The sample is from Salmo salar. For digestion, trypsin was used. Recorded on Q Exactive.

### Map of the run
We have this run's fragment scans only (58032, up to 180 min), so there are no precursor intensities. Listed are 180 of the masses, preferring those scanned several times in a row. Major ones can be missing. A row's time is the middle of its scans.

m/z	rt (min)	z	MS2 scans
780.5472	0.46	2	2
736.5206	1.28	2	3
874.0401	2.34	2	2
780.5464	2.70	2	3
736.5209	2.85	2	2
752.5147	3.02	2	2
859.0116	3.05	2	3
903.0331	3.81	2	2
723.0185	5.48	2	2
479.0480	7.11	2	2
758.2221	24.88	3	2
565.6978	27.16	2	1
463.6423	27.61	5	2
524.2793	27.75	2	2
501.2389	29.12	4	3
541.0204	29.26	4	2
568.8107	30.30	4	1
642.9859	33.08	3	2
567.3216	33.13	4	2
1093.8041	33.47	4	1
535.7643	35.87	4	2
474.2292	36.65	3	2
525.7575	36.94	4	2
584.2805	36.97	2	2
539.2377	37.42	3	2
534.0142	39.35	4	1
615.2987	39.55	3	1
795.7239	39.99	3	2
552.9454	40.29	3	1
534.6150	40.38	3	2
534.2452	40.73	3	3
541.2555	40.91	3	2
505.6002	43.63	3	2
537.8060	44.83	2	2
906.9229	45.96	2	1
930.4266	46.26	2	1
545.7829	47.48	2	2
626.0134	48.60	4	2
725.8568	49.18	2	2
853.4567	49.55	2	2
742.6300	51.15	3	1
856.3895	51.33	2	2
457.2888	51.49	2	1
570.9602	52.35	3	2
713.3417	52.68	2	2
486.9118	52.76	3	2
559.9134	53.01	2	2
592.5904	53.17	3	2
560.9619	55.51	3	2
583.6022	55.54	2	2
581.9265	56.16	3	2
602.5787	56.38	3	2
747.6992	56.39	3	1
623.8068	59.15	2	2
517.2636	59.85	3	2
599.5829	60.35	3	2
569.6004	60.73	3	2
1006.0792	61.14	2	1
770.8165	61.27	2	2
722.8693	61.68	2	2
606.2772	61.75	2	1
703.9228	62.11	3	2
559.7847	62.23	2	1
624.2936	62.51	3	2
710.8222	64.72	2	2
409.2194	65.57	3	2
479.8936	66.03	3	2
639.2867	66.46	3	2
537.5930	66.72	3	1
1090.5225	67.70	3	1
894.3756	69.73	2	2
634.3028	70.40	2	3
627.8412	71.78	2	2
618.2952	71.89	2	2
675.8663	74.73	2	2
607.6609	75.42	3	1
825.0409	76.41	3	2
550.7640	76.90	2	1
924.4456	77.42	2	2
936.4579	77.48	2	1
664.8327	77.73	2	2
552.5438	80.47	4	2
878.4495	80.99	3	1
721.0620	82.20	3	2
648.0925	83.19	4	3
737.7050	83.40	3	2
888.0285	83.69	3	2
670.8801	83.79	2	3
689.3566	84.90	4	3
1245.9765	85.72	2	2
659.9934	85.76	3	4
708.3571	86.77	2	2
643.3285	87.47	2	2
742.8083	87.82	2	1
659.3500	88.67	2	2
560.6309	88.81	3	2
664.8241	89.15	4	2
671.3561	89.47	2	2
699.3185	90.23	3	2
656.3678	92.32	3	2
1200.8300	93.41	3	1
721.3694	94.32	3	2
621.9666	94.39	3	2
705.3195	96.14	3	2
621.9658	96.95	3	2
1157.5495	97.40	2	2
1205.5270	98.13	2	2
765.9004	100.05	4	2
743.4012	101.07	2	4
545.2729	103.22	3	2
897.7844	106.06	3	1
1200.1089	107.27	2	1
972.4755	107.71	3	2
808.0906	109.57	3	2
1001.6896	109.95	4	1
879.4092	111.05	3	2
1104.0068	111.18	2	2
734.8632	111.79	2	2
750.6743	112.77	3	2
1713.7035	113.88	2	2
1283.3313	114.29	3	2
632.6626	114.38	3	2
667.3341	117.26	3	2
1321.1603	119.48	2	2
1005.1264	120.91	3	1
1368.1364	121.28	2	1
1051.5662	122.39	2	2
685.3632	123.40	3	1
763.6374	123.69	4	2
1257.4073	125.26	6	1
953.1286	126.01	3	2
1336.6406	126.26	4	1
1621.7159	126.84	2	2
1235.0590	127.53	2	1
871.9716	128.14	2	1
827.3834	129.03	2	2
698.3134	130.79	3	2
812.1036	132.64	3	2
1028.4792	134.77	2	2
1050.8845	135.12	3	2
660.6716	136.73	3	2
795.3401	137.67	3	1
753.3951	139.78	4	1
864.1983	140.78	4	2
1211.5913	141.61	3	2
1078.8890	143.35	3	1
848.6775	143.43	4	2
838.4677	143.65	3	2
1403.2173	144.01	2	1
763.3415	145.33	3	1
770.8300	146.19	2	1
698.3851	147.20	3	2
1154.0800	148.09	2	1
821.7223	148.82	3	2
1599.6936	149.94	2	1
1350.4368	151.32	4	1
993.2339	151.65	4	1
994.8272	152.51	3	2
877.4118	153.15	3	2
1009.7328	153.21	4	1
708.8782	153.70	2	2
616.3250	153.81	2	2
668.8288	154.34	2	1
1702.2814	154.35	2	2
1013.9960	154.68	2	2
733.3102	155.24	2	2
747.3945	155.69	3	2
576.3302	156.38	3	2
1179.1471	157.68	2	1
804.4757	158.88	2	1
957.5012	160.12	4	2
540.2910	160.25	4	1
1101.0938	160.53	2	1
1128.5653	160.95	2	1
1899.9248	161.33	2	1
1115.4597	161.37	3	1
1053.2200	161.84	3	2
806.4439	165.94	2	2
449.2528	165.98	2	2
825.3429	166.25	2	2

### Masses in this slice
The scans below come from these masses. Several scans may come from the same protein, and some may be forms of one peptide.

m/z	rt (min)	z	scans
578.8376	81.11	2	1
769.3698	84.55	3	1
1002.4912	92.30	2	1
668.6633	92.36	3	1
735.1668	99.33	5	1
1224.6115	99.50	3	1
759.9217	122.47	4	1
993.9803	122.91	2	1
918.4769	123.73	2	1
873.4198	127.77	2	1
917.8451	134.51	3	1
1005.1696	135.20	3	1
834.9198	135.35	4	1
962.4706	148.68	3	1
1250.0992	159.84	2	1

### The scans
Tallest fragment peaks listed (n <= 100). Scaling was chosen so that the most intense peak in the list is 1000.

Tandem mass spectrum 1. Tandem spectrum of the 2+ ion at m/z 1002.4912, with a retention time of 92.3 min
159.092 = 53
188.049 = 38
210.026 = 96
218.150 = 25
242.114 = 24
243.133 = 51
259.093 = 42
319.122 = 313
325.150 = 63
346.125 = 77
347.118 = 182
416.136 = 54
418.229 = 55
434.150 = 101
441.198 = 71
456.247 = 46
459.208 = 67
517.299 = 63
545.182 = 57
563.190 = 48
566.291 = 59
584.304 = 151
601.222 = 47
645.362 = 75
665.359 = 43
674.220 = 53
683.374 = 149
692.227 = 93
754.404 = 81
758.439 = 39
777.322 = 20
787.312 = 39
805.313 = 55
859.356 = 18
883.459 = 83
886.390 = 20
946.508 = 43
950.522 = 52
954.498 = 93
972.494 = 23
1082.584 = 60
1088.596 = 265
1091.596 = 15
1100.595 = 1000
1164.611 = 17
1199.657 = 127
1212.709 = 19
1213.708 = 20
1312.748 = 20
Identified fragments: 218.150: y2 | 418.229: y4 | 517.299: y5 | 645.362: y6 | 758.439: y7 | 946.508: y9 | 1100.595: y11 | 1199.657: y12 | 1312.748: y13 | 347.118: b2 | 434.150: b3 | 563.190: b4 | 692.227: b5 | 805.313: b6 | 1082.584: y11-H2O | 416.136: b3-H2O | 545.182: b4-H2O | 674.220: b5-H2O | 787.312: b6-H2O | 319.122: a2 | 777.322: a6 | 242.114: internal PGS | 243.133: internal EL | 259.093: internal EE | 346.125: internal SEE | 456.247: internal PGSTI | 459.208: internal SEEL | 584.304: internal PGSTIQ | 159.092: immonium W
Proposed peptide: C(+57.02)WSEELVPGSTIQVAEAK (99%)

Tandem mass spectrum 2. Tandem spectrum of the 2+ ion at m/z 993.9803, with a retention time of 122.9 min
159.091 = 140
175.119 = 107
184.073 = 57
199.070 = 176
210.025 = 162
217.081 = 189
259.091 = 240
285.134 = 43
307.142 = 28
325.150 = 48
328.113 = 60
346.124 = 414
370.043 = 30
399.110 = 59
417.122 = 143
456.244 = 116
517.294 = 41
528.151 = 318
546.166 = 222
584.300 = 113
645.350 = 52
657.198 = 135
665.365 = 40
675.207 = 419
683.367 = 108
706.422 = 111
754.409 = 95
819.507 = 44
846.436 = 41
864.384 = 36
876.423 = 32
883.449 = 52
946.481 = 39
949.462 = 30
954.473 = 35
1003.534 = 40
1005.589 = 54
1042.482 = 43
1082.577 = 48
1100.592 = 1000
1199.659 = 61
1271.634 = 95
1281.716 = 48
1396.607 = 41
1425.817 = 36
Identified fragments: 517.294: y5 | 645.350: y6 | 1003.534: y10 | 1100.592: y11 | 1199.659: y12 | 417.122: b3 | 546.166: b4 | 675.207: b5 | 1082.577: y11-H2O | 399.110: b3-H2O | 528.151: b4-H2O | 657.198: b5-H2O | 199.070: internal SE-H2O | 217.081: internal SE | 259.091: internal EE | 328.113: internal SEE-H2O | 346.124: internal SEE | 456.244: internal PGSTI | 584.300: internal PGSTIQ | 159.091: immonium W
Proposed peptide: C(+39.99)WSEELVPGSTIQVAEAK (40%)

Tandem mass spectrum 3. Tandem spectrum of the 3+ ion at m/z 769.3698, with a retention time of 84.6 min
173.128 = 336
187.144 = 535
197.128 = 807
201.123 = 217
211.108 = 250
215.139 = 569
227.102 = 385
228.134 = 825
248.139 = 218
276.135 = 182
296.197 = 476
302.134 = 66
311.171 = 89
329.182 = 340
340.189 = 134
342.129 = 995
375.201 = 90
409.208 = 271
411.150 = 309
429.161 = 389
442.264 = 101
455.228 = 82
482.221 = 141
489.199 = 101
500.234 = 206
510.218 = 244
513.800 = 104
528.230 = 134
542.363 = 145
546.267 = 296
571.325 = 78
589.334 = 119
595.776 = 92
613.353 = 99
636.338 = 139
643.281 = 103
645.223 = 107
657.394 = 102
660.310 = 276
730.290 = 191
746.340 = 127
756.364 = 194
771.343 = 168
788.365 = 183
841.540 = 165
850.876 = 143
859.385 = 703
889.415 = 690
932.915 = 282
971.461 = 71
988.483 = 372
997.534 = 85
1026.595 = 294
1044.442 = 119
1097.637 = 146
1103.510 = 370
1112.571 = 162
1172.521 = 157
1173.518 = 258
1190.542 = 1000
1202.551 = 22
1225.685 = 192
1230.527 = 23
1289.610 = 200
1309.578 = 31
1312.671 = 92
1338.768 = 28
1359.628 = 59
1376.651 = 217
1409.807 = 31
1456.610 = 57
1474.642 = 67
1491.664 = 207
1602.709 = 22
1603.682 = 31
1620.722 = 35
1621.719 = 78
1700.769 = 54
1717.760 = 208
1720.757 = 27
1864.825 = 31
Identified fragments: 409.208: y3 | 546.267: y4 | 660.310: y5 | 788.365: y6 | 889.415: y7 | 988.483: y8 | 1103.510: y9 | 1190.542: y10 | 595.776: y10²⁺ | 1289.610: y11 | 1376.651: y12 | 1491.664: y13 | 746.340: y13²⁺ | 1620.722: y14 | 1717.760: y15 | 859.385: y15²⁺ | 1864.825: y16 | 932.915: y16²⁺ | 215.139: b2 | 442.264: b4 | 589.334: b5 | 643.281: y5-NH3 | 771.343: y6-NH3 | 971.461: y8-NH3 | 1172.521: y10-H2O | 1173.518: y10-NH3 | 1474.642: y13-NH3 | 1602.709: y14-H2O | 1603.682: y14-NH3 | 850.876: y15-NH3²⁺ | 197.128: b2-H2O | 296.197: b3-H2O | 571.325: b5-H2O | 187.144: a2 | 173.128: internal TV-CO | 201.123: internal TV | 227.102: internal PE | 228.134: internal VQ | 248.139: internal QF-CO | 276.135: internal QF | 302.134: internal DSV | 311.171: internal TVQ-H2O | 329.182: internal TVQ | 342.129: internal PED | 375.201: internal VQF | 429.161: internal PEDS | 489.199: internal FPED | 528.230: internal PEDSV
Proposed peptide: ITVQFPEDSVSDVTQNHFDK (99%)

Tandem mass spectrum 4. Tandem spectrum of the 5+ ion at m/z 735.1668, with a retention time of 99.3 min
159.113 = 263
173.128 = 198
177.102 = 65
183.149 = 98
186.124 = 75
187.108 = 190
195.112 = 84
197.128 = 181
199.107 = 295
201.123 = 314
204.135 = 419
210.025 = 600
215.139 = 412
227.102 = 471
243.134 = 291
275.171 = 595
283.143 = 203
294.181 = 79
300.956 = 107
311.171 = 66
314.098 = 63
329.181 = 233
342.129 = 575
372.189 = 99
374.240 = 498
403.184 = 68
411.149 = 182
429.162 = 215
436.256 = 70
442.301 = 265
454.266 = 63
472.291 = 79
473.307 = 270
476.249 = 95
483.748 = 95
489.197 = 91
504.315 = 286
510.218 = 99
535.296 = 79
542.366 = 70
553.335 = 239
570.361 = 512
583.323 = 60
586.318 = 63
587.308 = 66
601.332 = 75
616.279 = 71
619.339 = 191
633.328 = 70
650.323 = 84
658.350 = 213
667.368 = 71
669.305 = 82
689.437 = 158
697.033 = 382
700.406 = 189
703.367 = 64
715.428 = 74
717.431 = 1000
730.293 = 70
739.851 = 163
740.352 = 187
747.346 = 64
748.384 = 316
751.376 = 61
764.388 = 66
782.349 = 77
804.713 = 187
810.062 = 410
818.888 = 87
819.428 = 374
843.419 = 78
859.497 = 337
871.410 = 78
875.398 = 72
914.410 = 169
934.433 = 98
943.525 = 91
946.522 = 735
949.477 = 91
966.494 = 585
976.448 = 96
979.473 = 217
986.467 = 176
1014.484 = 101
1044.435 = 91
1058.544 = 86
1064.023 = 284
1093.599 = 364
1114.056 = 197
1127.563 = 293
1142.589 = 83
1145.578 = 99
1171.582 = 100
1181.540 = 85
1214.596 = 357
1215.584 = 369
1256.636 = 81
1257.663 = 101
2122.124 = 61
Identified fragments: 204.135: y2 | 275.171: y3 | 374.240: y4 | 473.307: y5 | 715.428: y7 | 859.497: y9 | 946.522: y10 | 1093.599: y11 | 1256.636: y12 | 949.477: y17²⁺ | 633.328: y17³⁺ | 1064.023: y19²⁺ | 1214.596: y22²⁺ | 810.062: y22³⁺ | 442.301: b4 | 570.361: b5 | 717.431: b6 | 943.525: b8 | 1058.544: b9 | 1145.578: b10 | 986.467: b26³⁺ | 186.124: y2-H2O | 187.108: y2-NH3 | 553.335: b5-NH3 | 700.406: b6-NH3 | 1127.563: b10-H2O | 764.388: b14-H2O²⁺ | 542.366: a5 | 689.437: a6 | 311.171: internal TVQ-H2O | 329.181: internal TVQ | 342.129: internal PED | 403.184: internal SDVT | 429.162: internal PEDS | 476.249: internal TVQF | 489.197: internal FPED
Proposed peptide: KITVQFPEDSVSDVTQNHFDKYFSGSELVVAGK (99%)

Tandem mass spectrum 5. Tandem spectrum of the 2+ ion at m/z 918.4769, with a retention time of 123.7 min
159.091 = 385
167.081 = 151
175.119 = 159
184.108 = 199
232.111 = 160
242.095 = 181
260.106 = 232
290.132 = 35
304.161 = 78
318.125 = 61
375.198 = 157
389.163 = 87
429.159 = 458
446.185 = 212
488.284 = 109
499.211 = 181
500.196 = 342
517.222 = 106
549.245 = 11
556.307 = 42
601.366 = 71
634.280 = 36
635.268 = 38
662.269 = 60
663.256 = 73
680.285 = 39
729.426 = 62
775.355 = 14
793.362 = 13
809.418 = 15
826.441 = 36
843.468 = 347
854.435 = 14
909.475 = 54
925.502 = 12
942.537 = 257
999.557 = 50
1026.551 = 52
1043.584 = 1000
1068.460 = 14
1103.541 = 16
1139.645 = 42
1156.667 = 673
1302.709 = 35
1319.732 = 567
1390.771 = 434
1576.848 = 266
Identified fragments: 175.119: y1 | 304.161: y2 | 375.198: y3 | 488.284: y4 | 601.366: y5 | 729.426: y6 | 843.468: y7 | 942.537: y8 | 1043.584: y9 | 1156.667: y10 | 1319.732: y11 | 1390.771: y12 | 1576.848: y13 | 260.106: b2 | 446.185: b3 | 517.222: b4 | 680.285: b5 | 793.362: b6 | 826.441: y7-NH3 | 925.502: y8-NH3 | 1026.551: y9-NH3 | 1139.645: y10-NH3 | 1302.709: y11-NH3 | 242.095: b2-H2O | 429.159: b3-NH3 | 499.211: b4-H2O | 500.196: b4-NH3 | 662.269: b5-H2O | 663.256: b5-NH3 | 775.355: b6-H2O | 232.111: a2 | 909.475: precursor-H2O²⁺ | 290.132: internal MW-CO | 318.125: internal MW | 389.163: internal MWA | 159.091: immonium W
Proposed peptide: QMWAYITVNQLLAER (99%)

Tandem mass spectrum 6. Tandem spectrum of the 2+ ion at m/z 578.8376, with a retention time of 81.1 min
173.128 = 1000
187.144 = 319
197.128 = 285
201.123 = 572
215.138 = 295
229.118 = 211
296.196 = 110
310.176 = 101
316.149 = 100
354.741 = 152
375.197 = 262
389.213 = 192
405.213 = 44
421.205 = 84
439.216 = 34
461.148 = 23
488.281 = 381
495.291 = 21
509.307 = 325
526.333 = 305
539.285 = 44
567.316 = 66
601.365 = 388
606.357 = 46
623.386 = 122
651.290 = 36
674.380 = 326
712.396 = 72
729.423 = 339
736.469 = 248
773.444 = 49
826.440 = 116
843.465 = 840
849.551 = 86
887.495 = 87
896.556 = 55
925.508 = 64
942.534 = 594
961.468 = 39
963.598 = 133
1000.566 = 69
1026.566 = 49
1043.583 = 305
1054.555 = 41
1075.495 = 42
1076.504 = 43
Relative to scan 5, the neutral mass is about 679.28 Da lighter. Recurring here: scan 5's y3, y4, y5, y6, y7, y8 and y9.
Identified fragments: 375.197: y3 | 488.281: y4 | 601.365: y5 | 729.423: y6 | 843.465: y7 | 942.534: y8 | 1043.583: y9 | 215.138: b2 | 712.396: y6-NH3 | 826.440: y7-NH3 | 925.508: y8-NH3 | 197.128: b2-H2O | 296.196: b3-H2O | 539.285: b5-NH3 | 187.144: a2 | 173.128: internal TV-CO | 201.123: internal TV
Proposed peptide: ITVNQLLAER (99%)

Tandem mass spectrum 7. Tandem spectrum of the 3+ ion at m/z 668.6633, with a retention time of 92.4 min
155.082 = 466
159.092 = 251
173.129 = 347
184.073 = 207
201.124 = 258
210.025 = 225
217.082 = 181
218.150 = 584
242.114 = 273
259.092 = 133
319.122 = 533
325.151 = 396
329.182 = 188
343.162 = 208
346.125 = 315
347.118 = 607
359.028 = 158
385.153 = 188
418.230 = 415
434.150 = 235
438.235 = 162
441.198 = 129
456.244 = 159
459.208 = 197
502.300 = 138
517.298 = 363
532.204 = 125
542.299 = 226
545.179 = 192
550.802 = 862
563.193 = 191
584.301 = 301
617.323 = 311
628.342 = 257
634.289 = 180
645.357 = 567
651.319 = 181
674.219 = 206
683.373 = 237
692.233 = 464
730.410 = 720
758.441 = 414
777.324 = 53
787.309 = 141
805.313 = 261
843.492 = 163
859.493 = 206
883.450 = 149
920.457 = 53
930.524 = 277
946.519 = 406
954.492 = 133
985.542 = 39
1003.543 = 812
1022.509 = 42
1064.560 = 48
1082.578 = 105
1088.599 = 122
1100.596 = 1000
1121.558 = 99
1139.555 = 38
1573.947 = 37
Same neutral mass as scan 1, in a different charge state and at about the same time. Shared peaks include scan 1's b6, y2, y4, y5, y6, y7, y9 and y11.
Identified fragments: 218.150: y2 | 418.230: y4 | 517.298: y5 | 645.357: y6 | 758.441: y7 | 859.493: y8 | 946.519: y9 | 1003.543: y10 | 1100.596: y11 | 550.802: y11²⁺ | 347.118: b2 | 434.150: b3 | 563.193: b4 | 692.233: b5 | 805.313: b6 | 201.124: y2-NH3 | 329.182: y3-H2O | 1082.578: y11-H2O | 545.179: b4-H2O | 674.219: b5-H2O | 787.309: b6-H2O | 319.122: a2 | 777.324: a6 | 155.082: internal PG | 217.082: internal SE | 242.114: internal PGS | 259.092: internal EE | 343.162: internal PGST | 346.125: internal SEE | 456.244: internal PGSTI | 459.208: internal SEEL | 532.204: internal WSEE | 584.301: internal PGSTIQ | 159.092: immonium W
Proposed peptide: C(+57.02)WSEELVPGSTIQVAEAK (99%)

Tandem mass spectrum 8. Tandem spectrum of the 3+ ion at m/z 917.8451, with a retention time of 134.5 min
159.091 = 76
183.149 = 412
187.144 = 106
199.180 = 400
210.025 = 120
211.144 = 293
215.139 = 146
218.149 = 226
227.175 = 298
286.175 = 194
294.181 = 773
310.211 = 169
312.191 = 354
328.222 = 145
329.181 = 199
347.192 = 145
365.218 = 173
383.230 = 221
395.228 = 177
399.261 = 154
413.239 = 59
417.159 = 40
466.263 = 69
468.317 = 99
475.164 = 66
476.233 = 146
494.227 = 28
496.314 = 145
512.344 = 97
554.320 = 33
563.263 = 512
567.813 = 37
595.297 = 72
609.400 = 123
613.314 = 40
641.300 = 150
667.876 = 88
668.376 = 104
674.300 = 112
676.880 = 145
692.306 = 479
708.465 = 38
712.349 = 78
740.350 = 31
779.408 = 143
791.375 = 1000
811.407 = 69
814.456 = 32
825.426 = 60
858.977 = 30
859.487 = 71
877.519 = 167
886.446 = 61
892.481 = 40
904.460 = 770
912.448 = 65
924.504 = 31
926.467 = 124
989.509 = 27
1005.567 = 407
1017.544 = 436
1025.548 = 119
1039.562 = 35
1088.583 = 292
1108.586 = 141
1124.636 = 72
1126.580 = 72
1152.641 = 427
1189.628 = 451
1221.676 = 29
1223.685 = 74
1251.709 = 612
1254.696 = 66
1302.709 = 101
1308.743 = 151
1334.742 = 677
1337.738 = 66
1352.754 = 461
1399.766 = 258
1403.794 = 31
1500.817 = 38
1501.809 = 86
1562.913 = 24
Identified fragments: 218.149: y2 | 347.192: y3 | 476.233: y4 | 563.263: y5 | 692.306: y6 | 791.375: y7 | 904.460: y8 | 1017.544: y9 | 1088.583: y10 | 1189.628: y11 | 1302.709: y12 | 1399.766: y13 | 1500.817: y14 | 227.175: b2 | 328.222: b3 | 512.344: b5 | 877.519: b8 | 1005.567: b9 | 1152.641: b10 | 1251.709: b11 | 1352.754: b12 | 676.880: b12²⁺ | 329.181: y3-H2O | 674.300: y6-H2O | 886.446: y8-H2O | 310.211: b3-H2O | 567.813: b10-H2O²⁺ | 1334.742: b12-H2O | 667.876: b12-H2O²⁺ | 858.977: b16-H2O²⁺ | 199.180: a2 | 1124.636: a10 | 183.149: internal PL-CO | 187.144: internal LT-CO | 211.144: internal PL | 215.139: internal LT | 286.175: internal TLA | 294.181: internal TPL-H2O | 312.191: internal TPL | 383.230: internal PLTA | 399.261: internal LTLA | 413.239: internal LAVE | 417.159: internal SEEA | 475.164: internal ESEE | 496.314: internal PLTAL | 668.376: b12-H2O²⁺ M+1
Proposed peptide: ILTLAVEHQFVTPLTALLVESEEAK (99%)

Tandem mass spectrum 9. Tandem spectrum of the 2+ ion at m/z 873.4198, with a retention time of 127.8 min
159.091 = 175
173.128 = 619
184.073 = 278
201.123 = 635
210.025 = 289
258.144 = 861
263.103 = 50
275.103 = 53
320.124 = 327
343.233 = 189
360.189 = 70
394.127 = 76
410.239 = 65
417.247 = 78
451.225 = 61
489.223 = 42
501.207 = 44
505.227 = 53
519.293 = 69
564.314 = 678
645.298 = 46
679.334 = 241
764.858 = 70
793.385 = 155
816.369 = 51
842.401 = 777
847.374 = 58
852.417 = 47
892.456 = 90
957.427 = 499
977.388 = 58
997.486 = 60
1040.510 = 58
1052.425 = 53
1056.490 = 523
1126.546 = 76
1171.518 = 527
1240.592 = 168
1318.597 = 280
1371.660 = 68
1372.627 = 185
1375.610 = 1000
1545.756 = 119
Identified fragments: 417.247: y3 | 564.314: y4 | 679.334: y5 | 842.401: y6 | 957.427: y7 | 1056.490: y8 | 1171.518: y9 | 1318.597: y10 | 1375.610: y11 | 201.123: b2 | 258.144: b3 | 764.858: y13-NH3²⁺ | 410.239: b5-H2O | 173.128: a2 | 263.103: internal FD | 320.124: internal GFD | 505.227: internal DFLE
Proposed peptide: SLGIGFDVDYDFLER (99%)

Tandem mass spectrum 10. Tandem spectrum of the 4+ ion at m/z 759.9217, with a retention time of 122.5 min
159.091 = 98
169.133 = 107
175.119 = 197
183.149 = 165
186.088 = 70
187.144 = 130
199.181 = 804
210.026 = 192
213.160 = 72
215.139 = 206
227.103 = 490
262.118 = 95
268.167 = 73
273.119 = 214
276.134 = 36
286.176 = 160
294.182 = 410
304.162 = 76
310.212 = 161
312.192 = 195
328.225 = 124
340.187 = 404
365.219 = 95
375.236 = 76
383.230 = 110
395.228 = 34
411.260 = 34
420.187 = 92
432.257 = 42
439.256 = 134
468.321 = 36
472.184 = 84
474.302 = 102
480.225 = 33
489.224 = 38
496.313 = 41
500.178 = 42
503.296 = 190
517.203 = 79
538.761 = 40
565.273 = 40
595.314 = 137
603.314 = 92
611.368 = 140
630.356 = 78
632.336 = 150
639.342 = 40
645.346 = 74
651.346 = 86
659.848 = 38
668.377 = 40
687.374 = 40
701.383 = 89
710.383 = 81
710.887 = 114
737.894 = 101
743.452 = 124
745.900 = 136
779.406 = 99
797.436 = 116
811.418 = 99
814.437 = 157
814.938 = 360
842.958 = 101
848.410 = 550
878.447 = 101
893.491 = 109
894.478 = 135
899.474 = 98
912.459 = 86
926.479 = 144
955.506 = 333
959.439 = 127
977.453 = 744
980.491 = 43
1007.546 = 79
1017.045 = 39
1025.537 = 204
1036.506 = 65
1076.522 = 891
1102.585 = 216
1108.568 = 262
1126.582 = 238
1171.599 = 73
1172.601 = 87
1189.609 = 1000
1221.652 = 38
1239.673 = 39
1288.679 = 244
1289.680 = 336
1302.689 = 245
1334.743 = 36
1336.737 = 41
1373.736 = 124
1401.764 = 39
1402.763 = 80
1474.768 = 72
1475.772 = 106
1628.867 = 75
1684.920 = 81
Relative to scan 8, this peptide measures about 285.14 Da heavier. The peaks in common include scan 8's b3. Shifted by that mass: scan 8's y2 to 503.296 (y4 here), y3 to 632.336 (y5 here), y5 to 848.410 (y7 here), y6 to 977.453 (y8 here), y7 to 1076.522 (y9 here).
Identified fragments: 175.119: y1 | 304.162: y2 | 432.257: y3 | 503.296: y4 | 632.336: y5 | 848.410: y7 | 977.453: y8 | 489.224: y8²⁺ | 1076.522: y9 | 538.761: y9²⁺ | 1189.609: y10 | 595.314: y10²⁺ | 1302.689: y11 | 1373.736: y12 | 687.374: y12²⁺ | 1474.768: y13 | 737.894: y13²⁺ | 1684.920: y15 | 842.958: y15²⁺ | 893.491: y16²⁺ | 328.225: b3 | 439.256: b8²⁺ | 959.439: y8-H2O | 480.225: y8-H2O²⁺ | 1171.599: y10-H2O | 1172.601: y10-NH3 | 1007.546: y18-H2O²⁺ | 1289.680: y23-H2O²⁺ | 310.212: b3-H2O | 1334.743: b12-H2O | 668.377: b12-NH3²⁺ | 199.181: a2 | 187.144: internal LT-CO | 213.160: internal LV | 215.139: internal LT | 268.167: internal TLA-H2O | 276.134: internal QF | 286.176: internal TLA | 294.182: internal TPL-H2O | 312.192: internal TPL | 383.230: internal PLTA | 411.260: internal VTPL | 496.313: internal PLTAL | 1475.772: y13 M+1
Proposed peptide: ILTLAVEHQFVTPLTALLVESEEAKER (98%)
Probable co-eluting peptide: SGQFNLPEIVSFGTWHVVTR (3+), giving 273.119: b3 | 375.236: y3 | 420.187: b4 | 474.302: y4 | 955.506: y8 | 1102.585: y9 | 1288.679: y11 | 1401.764: y12

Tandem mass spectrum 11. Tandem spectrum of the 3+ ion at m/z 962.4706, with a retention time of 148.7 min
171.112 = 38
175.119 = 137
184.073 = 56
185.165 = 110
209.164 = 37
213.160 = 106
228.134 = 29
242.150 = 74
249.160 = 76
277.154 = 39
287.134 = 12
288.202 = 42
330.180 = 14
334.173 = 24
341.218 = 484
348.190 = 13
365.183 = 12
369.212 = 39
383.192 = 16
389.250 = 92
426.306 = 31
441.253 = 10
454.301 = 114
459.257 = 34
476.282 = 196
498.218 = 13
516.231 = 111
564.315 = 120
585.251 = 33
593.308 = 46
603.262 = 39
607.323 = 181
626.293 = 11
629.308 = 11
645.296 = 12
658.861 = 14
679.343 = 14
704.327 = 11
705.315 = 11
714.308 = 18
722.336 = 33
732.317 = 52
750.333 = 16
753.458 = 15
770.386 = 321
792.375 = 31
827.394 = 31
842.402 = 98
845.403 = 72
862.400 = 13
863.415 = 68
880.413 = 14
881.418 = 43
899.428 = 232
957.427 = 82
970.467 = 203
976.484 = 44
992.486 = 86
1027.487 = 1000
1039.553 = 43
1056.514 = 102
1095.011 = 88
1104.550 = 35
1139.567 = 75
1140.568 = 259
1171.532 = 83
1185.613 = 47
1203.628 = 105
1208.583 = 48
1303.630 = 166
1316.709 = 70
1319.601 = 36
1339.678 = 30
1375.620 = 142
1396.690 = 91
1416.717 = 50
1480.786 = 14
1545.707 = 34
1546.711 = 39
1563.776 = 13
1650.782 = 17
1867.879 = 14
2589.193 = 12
Identified fragments: 175.119: y1 | 564.315: y4 | 679.343: y5 | 842.402: y6 | 957.427: y7 | 1056.514: y8 | 1171.532: y9 | 1375.620: y11 | 1545.707: y13 | 645.296: b5 | 792.375: b6 | 992.486: b8 | 1139.567: b9 | 1339.678: b11 | 1396.690: b12 | 287.134: y2-NH3 | 369.212: b3-H2O | 1208.583: b10-H2O | 1095.011: b19-NH3²⁺ | 228.134: internal GIG | 330.180: internal FSL-H2O | 341.218: internal LGIG | 348.190: internal FSL | 1140.568: b9 M+1 | 1546.711: y13 M+1
Proposed peptide: VMREEFSLFSLGIGFDVDYDFLER with an M+1 precursor (99%)

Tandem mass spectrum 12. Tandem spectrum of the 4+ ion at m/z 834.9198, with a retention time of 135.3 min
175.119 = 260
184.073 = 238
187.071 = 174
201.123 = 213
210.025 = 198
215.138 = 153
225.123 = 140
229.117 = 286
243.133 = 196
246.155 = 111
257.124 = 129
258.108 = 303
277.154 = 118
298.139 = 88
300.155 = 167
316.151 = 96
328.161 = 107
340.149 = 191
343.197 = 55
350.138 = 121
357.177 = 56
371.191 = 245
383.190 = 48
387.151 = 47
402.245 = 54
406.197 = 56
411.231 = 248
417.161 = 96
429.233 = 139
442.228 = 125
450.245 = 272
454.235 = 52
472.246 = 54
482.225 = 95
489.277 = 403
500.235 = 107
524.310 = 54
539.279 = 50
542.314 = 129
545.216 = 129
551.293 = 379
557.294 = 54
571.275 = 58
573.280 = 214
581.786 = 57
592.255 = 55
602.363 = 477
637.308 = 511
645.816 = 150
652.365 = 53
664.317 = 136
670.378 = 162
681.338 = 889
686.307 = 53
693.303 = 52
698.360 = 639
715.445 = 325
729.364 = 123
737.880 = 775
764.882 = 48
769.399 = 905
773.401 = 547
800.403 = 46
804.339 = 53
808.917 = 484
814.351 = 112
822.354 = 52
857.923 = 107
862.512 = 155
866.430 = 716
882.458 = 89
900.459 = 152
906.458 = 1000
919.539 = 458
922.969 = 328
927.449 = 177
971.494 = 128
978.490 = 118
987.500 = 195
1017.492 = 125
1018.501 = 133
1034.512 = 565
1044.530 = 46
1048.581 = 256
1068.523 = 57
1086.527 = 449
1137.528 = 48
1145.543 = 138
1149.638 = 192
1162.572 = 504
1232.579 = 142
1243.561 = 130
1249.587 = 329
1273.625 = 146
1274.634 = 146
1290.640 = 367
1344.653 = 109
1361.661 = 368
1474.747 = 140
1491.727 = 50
Identified fragments: 175.119: y1 | 246.155: y2 | 450.245: y4 | 551.293: y5 | 698.360: y6 | 769.399: y7 | 906.458: y8 | 1034.512: y9 | 1162.572: y10 | 581.786: y10²⁺ | 1290.640: y11 | 645.816: y11²⁺ | 1361.661: y12 | 681.338: y12²⁺ | 1474.747: y13 | 737.880: y13²⁺ | 773.401: y14²⁺ | 808.917: y15²⁺ | 866.430: y16²⁺ | 922.969: y17²⁺ | 987.500: y18²⁺ | 229.117: b2 | 429.233: b4 | 542.314: b5 | 670.378: b6 | 900.459: b8 | 971.494: b9 | 1086.527: b10 | 1249.587: b11 | 1491.727: b13 | 1017.492: y9-NH3 | 1145.543: y10-NH3 | 573.280: y10-NH3²⁺ | 637.308: y11-NH3²⁺ | 729.364: y13-NH3²⁺ | 764.882: y14-NH3²⁺ | 800.403: y15-NH3²⁺ | 857.923: y16-NH3²⁺ | 978.490: y18-H2O²⁺ | 524.310: b5-H2O | 652.365: b6-H2O | 882.458: b8-H2O | 1068.523: b10-H2O | 1232.579: b11-NH3 | 1344.653: b12-H2O | 201.123: a2 | 187.071: internal AD | 215.138: internal LE-CO | 225.123: internal LE-H2O | 243.133: internal LE | 257.124: internal QQ | 258.108: internal DAA | 277.154: internal YL | 298.139: internal DLS-H2O | 300.155: internal LDA | 316.151: internal DLS | 328.161: internal AQQ | 343.197: internal LQT | 371.191: internal LDAA | 406.197: internal YLE | 417.161: internal TEAD | 1018.501: y9-NH3 M+1
Proposed peptide: LDLSLQTEADYLELDAALAQQQHAFTGFAR with an M+1 precursor (98%)

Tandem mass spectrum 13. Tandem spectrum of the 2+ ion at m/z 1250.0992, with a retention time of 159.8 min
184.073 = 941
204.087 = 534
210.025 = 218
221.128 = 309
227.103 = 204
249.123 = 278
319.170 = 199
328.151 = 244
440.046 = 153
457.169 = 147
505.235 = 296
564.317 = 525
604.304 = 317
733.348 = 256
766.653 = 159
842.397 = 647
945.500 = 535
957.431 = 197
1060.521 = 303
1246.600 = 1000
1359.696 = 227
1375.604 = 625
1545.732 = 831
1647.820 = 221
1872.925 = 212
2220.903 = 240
Identified fragments: 564.317: y4 | 842.397: y6 | 957.431: y7 | 1375.604: y11 | 1545.732: y13
Proposed peptide: EEFSLFSLGIGFDVDYDFLER with an M+1 precursor (90%)

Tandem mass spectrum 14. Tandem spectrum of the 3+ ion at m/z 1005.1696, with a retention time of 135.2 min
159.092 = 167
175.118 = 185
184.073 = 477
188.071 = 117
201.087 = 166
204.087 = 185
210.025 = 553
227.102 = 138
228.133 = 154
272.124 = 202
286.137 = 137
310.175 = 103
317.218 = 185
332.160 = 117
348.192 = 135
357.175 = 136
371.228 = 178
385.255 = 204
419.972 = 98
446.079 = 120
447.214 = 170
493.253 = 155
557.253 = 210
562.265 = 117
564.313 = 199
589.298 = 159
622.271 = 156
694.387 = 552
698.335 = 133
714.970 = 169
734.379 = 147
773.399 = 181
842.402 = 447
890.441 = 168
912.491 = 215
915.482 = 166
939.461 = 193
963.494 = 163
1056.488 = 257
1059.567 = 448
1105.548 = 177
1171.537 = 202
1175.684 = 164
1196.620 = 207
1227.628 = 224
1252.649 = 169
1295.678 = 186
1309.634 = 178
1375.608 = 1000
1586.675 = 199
Identified fragments: 175.118: y1 | 564.313: y4 | 842.402: y6 | 1056.488: y8 | 1171.537: y9 | 1375.608: y11 | 773.399: b6 | 734.379: b12²⁺ | 912.491: b16-H2O²⁺ | 228.133: internal GIG | 348.192: internal FSL | 371.228: internal SLGI
Proposed peptide: KVMREEFSLFSLGIGFDVDYDFLER with an M+1 precursor (90%)

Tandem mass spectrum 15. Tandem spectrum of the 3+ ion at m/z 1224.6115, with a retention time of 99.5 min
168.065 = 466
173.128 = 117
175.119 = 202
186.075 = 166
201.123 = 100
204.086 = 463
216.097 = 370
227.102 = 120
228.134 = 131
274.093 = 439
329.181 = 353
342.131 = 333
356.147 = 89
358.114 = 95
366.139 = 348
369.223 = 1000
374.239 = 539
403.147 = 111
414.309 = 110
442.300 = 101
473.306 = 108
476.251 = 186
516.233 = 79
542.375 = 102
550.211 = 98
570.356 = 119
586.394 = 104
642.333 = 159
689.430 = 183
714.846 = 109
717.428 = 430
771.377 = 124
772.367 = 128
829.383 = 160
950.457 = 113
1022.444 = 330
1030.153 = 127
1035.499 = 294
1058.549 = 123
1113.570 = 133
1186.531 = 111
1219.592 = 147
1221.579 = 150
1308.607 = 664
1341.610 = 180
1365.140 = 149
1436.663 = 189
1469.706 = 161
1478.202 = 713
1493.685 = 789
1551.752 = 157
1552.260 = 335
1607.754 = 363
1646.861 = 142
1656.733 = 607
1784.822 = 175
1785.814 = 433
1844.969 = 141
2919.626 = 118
The same neutral mass as scan 4, in a different charge state and at about the same time. The peaks in common include scan 4's b4, b5, b6, b9, y4 and y5.
Identified fragments: 374.239: y4 | 473.306: y5 | 586.394: y6 | 1646.861: y15 | 1113.570: y20²⁺ | 1365.140: y25²⁺ | 1478.202: y27²⁺ | 1551.752: y28²⁺ | 442.300: b4 | 570.356: b5 | 717.428: b6 | 1058.549: b9 | 1469.706: y27-NH3²⁺ | 714.846: b13-H2O²⁺ | 414.309: a4 | 689.430: a6 | 228.134: internal VAG | 329.181: internal TVQ | 342.131: internal PED | 476.251: internal TVQF | 1552.260: y28²⁺ M+1
Proposed peptide: KITVQFPEDSVSDVTQNHFDKYFSGSELVVAGK (90%)
Probable co-eluting peptide: FTGNEIQYGQSWTYEC(+57.02)LPPR (2+), giving 175.119: y1 | 369.223: y3 | 642.333: y5 | 771.377: y6 | 1308.607: y10 | 1436.663: y11 | 1493.685: y12

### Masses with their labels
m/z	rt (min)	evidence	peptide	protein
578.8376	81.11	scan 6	ITVNQLLAER	Inter-alpha-trypsin inhibitor heavy chain H2 (A0A1S3SG78)
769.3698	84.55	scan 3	ITVQFPEDSVSDVTQNHFDK	Inter-alpha-trypsin inhibitor heavy chain H2 (A0A1S3SG78)
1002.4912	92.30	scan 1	C(+57.02)WSEELVPGSTIQVAEAK	Inter-alpha-trypsin inhibitor heavy chain H2 (A0A1S3SG78)
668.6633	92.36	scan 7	C(+57.02)WSEELVPGSTIQVAEAK	Inter-alpha-trypsin inhibitor heavy chain H2 (A0A1S3SG78)
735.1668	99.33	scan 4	KITVQFPEDSVSDVTQNHFDKYFSGSELVVAGK	Inter-alpha-trypsin inhibitor heavy chain H2 (A0A1S3SG78)
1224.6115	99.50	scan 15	KITVQFPEDSVSDVTQNHFDKYFSGSELVVAGK	Inter-alpha-trypsin inhibitor heavy chain H2 (A0A1S3SG78)
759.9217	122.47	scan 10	ILTLAVEHQFVTPLTALLVESEEAKER	Inter-alpha-trypsin inhibitor heavy chain H2 (A0A1S3SG78)
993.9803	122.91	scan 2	C(+39.99)WSEELVPGSTIQVAEAK (only a guess)	Inter-alpha-trypsin inhibitor heavy chain H2 (A0A1S3SG78), if the peptide is right
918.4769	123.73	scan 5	QMWAYITVNQLLAER	Inter-alpha-trypsin inhibitor heavy chain H2 (A0A1S3SG78)
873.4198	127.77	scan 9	SLGIGFDVDYDFLER	Inter-alpha-trypsin inhibitor heavy chain H2 (A0A1S3SG78)
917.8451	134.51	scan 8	ILTLAVEHQFVTPLTALLVESEEAK	Inter-alpha-trypsin inhibitor heavy chain H2 (A0A1S3SG78)
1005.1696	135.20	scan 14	KVMREEFSLFSLGIGFDVDYDFLER with an M+1 precursor	Inter-alpha-trypsin inhibitor heavy chain H2 (A0A1S3SG78)
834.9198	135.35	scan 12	LDLSLQTEADYLELDAALAQQQHAFTGFAR with an M+1 precursor	Inter-alpha-trypsin inhibitor heavy chain H2 (A0A1S3SG78)
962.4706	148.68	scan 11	VMREEFSLFSLGIGFDVDYDFLER with an M+1 precursor	Inter-alpha-trypsin inhibitor heavy chain H2 (A0A1S3SG78)
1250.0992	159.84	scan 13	EEFSLFSLGIGFDVDYDFLER with an M+1 precursor	Inter-alpha-trypsin inhibitor heavy chain H2 (A0A1S3SG78)

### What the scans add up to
- Scans 1, 3, 4, 5, 6, 7, 8, 9, 10, 11, 12, 13, 14 and 15: 12 peptides of Inter-alpha-trypsin inhibitor heavy chain H2 (LOC106609267, A0A1S3SG78). These scans cover residues 348-365, 431-455, 491-523, 543-587 and 603-629 of its 941 residues. Scan 2 may belong here too.